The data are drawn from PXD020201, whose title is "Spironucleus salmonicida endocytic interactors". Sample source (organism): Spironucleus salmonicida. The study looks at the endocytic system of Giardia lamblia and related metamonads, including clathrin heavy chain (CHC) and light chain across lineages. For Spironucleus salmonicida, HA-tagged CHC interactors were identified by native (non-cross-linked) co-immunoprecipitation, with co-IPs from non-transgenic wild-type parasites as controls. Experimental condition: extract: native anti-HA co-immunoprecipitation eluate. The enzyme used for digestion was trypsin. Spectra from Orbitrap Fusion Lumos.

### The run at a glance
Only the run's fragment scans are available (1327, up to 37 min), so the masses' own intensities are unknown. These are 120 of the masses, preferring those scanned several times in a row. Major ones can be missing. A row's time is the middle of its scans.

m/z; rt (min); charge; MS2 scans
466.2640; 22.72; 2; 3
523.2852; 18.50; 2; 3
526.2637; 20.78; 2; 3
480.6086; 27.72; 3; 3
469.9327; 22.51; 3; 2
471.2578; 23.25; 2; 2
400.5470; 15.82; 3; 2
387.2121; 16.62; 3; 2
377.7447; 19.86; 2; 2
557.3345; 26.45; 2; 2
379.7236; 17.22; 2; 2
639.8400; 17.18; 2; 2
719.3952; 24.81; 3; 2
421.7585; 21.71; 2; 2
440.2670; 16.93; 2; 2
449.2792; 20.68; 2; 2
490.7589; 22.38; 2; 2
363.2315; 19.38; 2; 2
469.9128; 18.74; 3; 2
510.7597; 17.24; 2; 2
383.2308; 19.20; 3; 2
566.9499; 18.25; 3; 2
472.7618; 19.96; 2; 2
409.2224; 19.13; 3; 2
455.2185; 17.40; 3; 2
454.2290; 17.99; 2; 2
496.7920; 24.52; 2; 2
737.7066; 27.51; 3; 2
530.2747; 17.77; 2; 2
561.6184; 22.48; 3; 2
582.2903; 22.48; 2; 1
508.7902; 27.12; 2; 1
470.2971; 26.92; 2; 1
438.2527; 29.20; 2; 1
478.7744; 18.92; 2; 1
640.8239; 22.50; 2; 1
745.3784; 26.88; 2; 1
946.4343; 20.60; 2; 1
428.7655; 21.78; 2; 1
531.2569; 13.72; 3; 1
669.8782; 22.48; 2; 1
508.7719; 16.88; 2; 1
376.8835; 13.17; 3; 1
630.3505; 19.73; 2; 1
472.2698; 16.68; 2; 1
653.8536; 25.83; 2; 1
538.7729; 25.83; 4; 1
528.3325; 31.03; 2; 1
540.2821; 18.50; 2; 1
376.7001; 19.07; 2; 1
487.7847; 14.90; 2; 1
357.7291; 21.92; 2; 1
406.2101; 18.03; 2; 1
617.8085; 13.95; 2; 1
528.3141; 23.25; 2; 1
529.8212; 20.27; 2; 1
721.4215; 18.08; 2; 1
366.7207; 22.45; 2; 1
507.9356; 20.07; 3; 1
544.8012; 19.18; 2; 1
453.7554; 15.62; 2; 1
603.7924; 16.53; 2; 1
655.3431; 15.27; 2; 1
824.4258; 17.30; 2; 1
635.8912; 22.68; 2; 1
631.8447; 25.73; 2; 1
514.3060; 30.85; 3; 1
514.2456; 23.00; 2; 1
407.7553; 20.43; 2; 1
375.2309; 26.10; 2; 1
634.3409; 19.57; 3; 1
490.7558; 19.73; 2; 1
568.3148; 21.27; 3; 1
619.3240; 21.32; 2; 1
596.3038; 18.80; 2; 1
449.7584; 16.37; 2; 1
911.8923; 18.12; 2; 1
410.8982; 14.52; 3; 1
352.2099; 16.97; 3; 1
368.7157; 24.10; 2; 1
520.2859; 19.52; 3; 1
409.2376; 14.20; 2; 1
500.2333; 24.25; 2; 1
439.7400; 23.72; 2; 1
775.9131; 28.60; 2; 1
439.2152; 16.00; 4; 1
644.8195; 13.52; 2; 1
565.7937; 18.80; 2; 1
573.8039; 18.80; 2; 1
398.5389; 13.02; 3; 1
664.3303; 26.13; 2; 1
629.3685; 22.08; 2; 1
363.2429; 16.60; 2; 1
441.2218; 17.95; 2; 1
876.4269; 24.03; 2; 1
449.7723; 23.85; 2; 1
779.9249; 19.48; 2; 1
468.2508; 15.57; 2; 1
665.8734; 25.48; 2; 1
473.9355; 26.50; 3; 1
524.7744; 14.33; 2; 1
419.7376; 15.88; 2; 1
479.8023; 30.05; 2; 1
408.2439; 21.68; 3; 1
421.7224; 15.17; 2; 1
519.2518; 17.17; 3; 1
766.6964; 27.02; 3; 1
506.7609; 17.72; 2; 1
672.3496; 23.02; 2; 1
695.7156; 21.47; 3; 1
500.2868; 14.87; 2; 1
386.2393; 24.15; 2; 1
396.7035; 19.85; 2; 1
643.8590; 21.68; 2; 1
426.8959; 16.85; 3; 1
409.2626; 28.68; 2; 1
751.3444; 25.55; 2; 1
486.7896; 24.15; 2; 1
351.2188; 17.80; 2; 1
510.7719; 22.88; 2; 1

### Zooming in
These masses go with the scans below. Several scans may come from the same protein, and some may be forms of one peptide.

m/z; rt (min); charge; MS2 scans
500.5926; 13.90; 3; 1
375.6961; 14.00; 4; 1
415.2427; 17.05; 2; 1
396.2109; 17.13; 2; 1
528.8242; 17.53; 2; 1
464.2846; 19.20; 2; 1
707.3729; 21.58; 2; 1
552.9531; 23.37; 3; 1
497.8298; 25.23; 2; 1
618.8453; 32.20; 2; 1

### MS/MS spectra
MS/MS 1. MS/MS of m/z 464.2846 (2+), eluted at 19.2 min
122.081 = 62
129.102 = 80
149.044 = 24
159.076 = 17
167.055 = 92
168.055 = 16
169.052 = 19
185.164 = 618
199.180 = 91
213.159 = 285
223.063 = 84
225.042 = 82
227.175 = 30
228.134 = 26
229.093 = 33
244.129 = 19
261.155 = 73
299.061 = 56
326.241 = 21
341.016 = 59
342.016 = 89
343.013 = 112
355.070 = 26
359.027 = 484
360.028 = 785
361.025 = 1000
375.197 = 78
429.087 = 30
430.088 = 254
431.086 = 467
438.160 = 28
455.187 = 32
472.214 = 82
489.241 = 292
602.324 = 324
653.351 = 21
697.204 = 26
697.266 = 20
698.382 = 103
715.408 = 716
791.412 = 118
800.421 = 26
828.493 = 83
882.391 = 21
Fragment ions: y2 (261.16); y3 (375.20); y4 (489.24); y5 (602.32); y6 (715.41); y7 (828.49); b2 (213.16); b3 (326.24); y1-18 (129.10); y2-17 (244.13); y4-17 (472.21); y6-17 (698.38); a2 (185.16)
Proposed peptide: VIIINNNK
Certainty: very high, 99%
Lower-ranked matches: nothing close
Source protein: Tetratricopeptide repeat domain-containing protein (SS50377_14269, V6LN96)

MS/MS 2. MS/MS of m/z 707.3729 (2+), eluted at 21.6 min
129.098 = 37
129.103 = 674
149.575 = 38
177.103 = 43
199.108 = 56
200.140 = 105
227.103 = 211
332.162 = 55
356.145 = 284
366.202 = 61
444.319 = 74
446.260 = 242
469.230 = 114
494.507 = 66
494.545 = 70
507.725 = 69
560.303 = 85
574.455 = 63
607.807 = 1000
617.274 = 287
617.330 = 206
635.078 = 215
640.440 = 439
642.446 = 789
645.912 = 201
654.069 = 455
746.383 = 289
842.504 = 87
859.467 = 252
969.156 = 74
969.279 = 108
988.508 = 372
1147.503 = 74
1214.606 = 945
Fragment ions: y4 (446.26); y5 (560.30); y6 (746.38); y7 (859.47); y8 (988.51); y10 (1214.61); y10^2 (607.81); b2 (200.14); y1-18 (129.10); int. PT (199.11); int. PE (227.10); int. PEE (356.15); int. PEEI (469.23)
Proposed peptide: AKPEEIWNPTTK
Certainty: very high, 99%
Lower-ranked matches: nothing close
Source protein: Small ribosomal subunit protein uS5 (SS50377_16157, V6LHQ5)

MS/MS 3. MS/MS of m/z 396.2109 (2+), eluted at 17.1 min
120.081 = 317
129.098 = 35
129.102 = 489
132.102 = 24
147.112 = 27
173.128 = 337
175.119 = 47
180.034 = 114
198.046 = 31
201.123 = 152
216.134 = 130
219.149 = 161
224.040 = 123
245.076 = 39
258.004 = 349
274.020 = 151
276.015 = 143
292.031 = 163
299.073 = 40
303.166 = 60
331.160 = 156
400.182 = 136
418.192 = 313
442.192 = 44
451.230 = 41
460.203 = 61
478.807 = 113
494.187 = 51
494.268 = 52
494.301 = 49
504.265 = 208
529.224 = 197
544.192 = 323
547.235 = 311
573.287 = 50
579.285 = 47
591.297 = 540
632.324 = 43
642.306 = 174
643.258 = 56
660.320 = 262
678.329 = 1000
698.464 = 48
Fragment ions: y1 (132.10); y4 (504.27); y5 (591.30); y6 (678.33); b2 (201.12); b6 (660.32); y5-18 (573.29); b6-18 (642.31); a2 (173.13); a6 (632.32); int. SK (216.13); int. DE (245.08); int. SSK (303.17); int. SKD (331.16); int. SSKD (418.19); int. SKDE (460.20)
Proposed peptide: LSSKDEL
Certainty: moderate, 65%
Lower-ranked matches: nothing close
Source protein: Thioredoxin domain-containing protein (SS50377_16033, V6LHV0), if the peptide is right

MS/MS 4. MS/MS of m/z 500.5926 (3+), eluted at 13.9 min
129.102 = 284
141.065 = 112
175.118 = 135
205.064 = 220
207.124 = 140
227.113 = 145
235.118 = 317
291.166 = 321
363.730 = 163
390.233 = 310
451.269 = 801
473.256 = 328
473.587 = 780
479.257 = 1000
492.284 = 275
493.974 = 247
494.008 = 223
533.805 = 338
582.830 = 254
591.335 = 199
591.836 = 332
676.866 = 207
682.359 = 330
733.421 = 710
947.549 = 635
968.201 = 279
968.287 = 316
Fragment ions: y3 (291.17); y4 (390.23); y7 (733.42); y9 (947.55); y11^2 (591.34); y13^2 (676.87); b2 (205.06); y1-18 (129.10); y10-18^2 (533.81); b2-64 (141.07); prec-64^3 (479.26)
Proposed peptide: M[Oxidation]GNPHTISQKVSGK
Certainty: very high, 99%
Lower-ranked matches: nothing close
Source protein: Small ribosomal subunit protein uS5 (SS50377_16157, V6LHQ5)

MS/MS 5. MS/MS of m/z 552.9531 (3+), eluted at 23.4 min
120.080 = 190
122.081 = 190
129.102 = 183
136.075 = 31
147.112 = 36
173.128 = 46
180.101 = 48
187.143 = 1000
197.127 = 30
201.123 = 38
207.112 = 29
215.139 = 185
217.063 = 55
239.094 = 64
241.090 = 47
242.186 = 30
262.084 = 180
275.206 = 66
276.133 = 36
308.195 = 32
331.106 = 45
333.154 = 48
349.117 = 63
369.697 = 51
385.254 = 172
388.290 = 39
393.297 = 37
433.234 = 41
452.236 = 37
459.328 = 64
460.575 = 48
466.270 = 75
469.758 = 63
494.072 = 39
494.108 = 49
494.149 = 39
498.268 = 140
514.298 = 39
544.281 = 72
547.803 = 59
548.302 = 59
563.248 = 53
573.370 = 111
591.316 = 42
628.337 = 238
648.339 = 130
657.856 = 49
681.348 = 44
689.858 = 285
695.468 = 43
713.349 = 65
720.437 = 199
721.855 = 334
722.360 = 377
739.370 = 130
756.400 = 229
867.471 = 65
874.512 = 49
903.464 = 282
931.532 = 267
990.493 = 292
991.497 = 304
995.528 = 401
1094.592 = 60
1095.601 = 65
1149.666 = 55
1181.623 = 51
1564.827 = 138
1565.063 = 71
Fragment ions: y1 (147.11); y2 (275.21); y3 (388.29); y4 (459.33); y5 (573.37); y6 (720.44); y7 (867.47); y8^2 (469.76); y9 (995.53); y9^2 (498.27); y10 (1094.59); y10^2 (547.80); y11 (1181.62); y11^2 (591.32); y12^2 (648.34); y13^2 (721.86); b2 (215.14); b5 (563.25); y1-18 (129.10); y8-64 (874.51); y9-64 (931.53); y9-64^2 (466.27); y13-64^2 (689.86); y13-17^2 (713.35); b2-18 (197.13); a2 (187.14); int. LK (242.19); int. M[Oxidation]N (262.08); int. M[Oxidation]NS-18 (331.11); int. FNA (333.15); int. M[Oxidation]NS (349.12); imm(F) (120.08); y10^2 M+1 (548.30); y13^2 M+1 (722.36); y10 M+1 (1095.60)
Proposed peptide: TLM[Oxidation]NSVGAM[Oxidation]FNALKK
Certainty: very high, 99%
Lower-ranked matches: nothing close
Source protein: Small ribosomal subunit protein uS5 (SS50377_16157, V6LHQ5)

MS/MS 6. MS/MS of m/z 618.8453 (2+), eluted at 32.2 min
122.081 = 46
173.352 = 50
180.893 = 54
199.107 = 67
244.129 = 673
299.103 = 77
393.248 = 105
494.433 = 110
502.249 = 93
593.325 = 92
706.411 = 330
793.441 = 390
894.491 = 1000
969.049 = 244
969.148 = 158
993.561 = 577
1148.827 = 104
Fragment ions: y3 (393.25); y5 (593.33); y6 (706.41); y7 (793.44); y8 (894.49); y9 (993.56); b3 (244.13)
Proposed peptide: SGVVTSLAEVFK
Certainty: very high, 99%
Lower-ranked matches: nothing close
Source protein: Small ribosomal subunit protein uS5 (SS50377_16157, V6LHQ5)

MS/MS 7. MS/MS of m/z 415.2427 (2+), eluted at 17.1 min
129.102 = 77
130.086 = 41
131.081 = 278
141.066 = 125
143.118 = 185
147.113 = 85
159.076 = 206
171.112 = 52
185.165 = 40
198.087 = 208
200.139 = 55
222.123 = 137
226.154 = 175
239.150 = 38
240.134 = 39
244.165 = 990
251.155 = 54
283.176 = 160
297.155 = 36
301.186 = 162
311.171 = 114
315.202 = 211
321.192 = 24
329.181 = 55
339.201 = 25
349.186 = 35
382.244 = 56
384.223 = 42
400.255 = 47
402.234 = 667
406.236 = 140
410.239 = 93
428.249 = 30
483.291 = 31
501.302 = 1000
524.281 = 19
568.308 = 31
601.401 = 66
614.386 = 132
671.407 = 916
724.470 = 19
Fragment ions: y1 (147.11); y2 (244.17); y3 (315.20); y4 (402.23); y5 (501.30); y5^2 (251.16); y6 (614.39); y7 (671.41); b2 (159.08); b4 (329.18); b5 (428.25); y1-18 (129.10); y1-17 (130.09); y2-18 (226.15); y4-18 (384.22); y5-18 (483.29); b2-18 (141.07); b3-18 (198.09); b4-18 (311.17); b5-18 (410.24); b7-18 (568.31); a2 (131.08); a4 (301.19); a5 (400.26); prec-18^2 (406.24); int. GI-28 (143.12); int. GI (171.11)
Proposed peptide: GTGIVSAPK
Certainty: very high, 99%
Lower-ranked matches: nothing close
Source protein: Small ribosomal subunit protein uS5 (SS50377_16157, V6LHQ5)

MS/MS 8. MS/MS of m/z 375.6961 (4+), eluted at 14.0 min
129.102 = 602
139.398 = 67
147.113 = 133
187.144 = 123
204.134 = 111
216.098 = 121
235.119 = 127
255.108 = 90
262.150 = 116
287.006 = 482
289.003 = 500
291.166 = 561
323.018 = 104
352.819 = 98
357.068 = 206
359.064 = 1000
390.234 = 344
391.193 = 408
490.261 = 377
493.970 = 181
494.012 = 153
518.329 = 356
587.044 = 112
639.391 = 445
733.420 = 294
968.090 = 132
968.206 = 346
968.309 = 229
The same neutral mass as scan 4, at another charge and at about the same time. Shared peaks include scan 4's y3, y4 and y7.
Fragment ions: y1 (147.11); y2 (204.13); y3 (291.17); y4 (390.23); y5 (518.33); y7 (733.42); y1-18 (129.10); b3-64 (255.11)
Proposed peptide: M[Oxidation]GNPHTISQKVSGK
Certainty: high, 90%
Lower-ranked matches: nothing close
Source protein: Small ribosomal subunit protein uS5 (SS50377_16157, V6LHQ5)

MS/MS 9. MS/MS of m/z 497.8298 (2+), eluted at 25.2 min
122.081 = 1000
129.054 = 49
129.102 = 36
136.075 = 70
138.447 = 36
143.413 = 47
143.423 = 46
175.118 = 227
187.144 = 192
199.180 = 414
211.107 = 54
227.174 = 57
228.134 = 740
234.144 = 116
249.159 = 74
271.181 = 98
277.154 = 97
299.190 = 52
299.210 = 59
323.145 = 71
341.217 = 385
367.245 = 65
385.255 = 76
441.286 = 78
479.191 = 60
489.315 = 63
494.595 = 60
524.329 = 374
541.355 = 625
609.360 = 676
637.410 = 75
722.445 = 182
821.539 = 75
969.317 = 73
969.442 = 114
Fragment ions: y1 (175.12); y4 (541.36); y4^2 (271.18); y7^2 (441.29); b2 (228.13); b3 (341.22); y4-17 (524.33); y5-17 (637.41); b2-17 (211.11); prec-17^2 (489.32); int. LI-28 (199.18); int. LI (227.17); int. PIR (367.25)
Proposed peptide: LNLIPIRR
Certainty: high, 85%
Lower-ranked matches: nothing close
Source protein: Small ribosomal subunit protein uS5 (SS50377_16157, V6LHQ5)

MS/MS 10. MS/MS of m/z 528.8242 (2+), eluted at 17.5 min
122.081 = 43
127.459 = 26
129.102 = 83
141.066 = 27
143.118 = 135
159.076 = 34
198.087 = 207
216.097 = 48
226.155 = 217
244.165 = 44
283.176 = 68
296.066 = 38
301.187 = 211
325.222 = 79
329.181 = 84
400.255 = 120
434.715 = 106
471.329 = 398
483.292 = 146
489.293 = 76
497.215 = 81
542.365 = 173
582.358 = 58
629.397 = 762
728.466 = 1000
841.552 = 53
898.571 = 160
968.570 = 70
Against scan 7, this peptide measures about 227.16 Da heavier. Recurring here: that scan's b2 and b4. Shifted by that mass: that scan's y2 to 471.33 (y4 here), y3 to 542.37 (y5 here), y4 to 629.40 (y6 here), y5 to 728.47 (y7 here), y6 to 841.55 (y8 here).
Fragment ions: y4 (471.33); y5 (542.37); y6 (629.40); y7 (728.47); y8 (841.55); y9 (898.57); b2 (159.08); b3 (216.10); b4 (329.18); y1-18 (129.10); b2-18 (141.07); b3-18 (198.09); a4 (301.19); int. PK (226.16); int. PKV (325.22)
Proposed peptide: GTGIVSAPKVK
Certainty: very high, 99%
Lower-ranked matches: nothing close
Source protein: Small ribosomal subunit protein uS5 (SS50377_16157, V6LHQ5)

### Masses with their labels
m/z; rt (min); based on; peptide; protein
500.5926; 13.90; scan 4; M[Oxidation]GNPHTISQKVSGK; Small ribosomal subunit protein uS5 (V6LHQ5)
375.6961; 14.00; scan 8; M[Oxidation]GNPHTISQKVSGK; Small ribosomal subunit protein uS5 (V6LHQ5)
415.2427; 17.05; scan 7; GTGIVSAPK; Small ribosomal subunit protein uS5 (V6LHQ5)
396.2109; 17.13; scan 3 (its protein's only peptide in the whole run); LSSKDEL (uncertain); Thioredoxin domain-containing protein (V6LHV0), if the peptide is right (rests on one peptide)
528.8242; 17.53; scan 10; GTGIVSAPKVK; Small ribosomal subunit protein uS5 (V6LHQ5)
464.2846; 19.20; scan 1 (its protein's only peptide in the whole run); VIIINNNK; Tetratricopeptide repeat domain-containing protein (V6LN96) (rests on one peptide)
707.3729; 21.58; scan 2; AKPEEIWNPTTK; Small ribosomal subunit protein uS5 (V6LHQ5)
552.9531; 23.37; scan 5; TLM[Oxidation]NSVGAM[Oxidation]FNALKK; Small ribosomal subunit protein uS5 (V6LHQ5)
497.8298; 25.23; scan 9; LNLIPIRR; Small ribosomal subunit protein uS5 (V6LHQ5)
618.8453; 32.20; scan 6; SGVVTSLAEVFK; Small ribosomal subunit protein uS5 (V6LHQ5)

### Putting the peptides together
- Scans 2, 4, 5, 6, 7, 8, 9 and 10: 7 peptides of Small ribosomal subunit protein uS5 (SS50377_16157, V6LHQ5). These scans cover residues 18-29, 36-47, 122-129, 136-149, 163-173 and 194-208 of its 232 residues.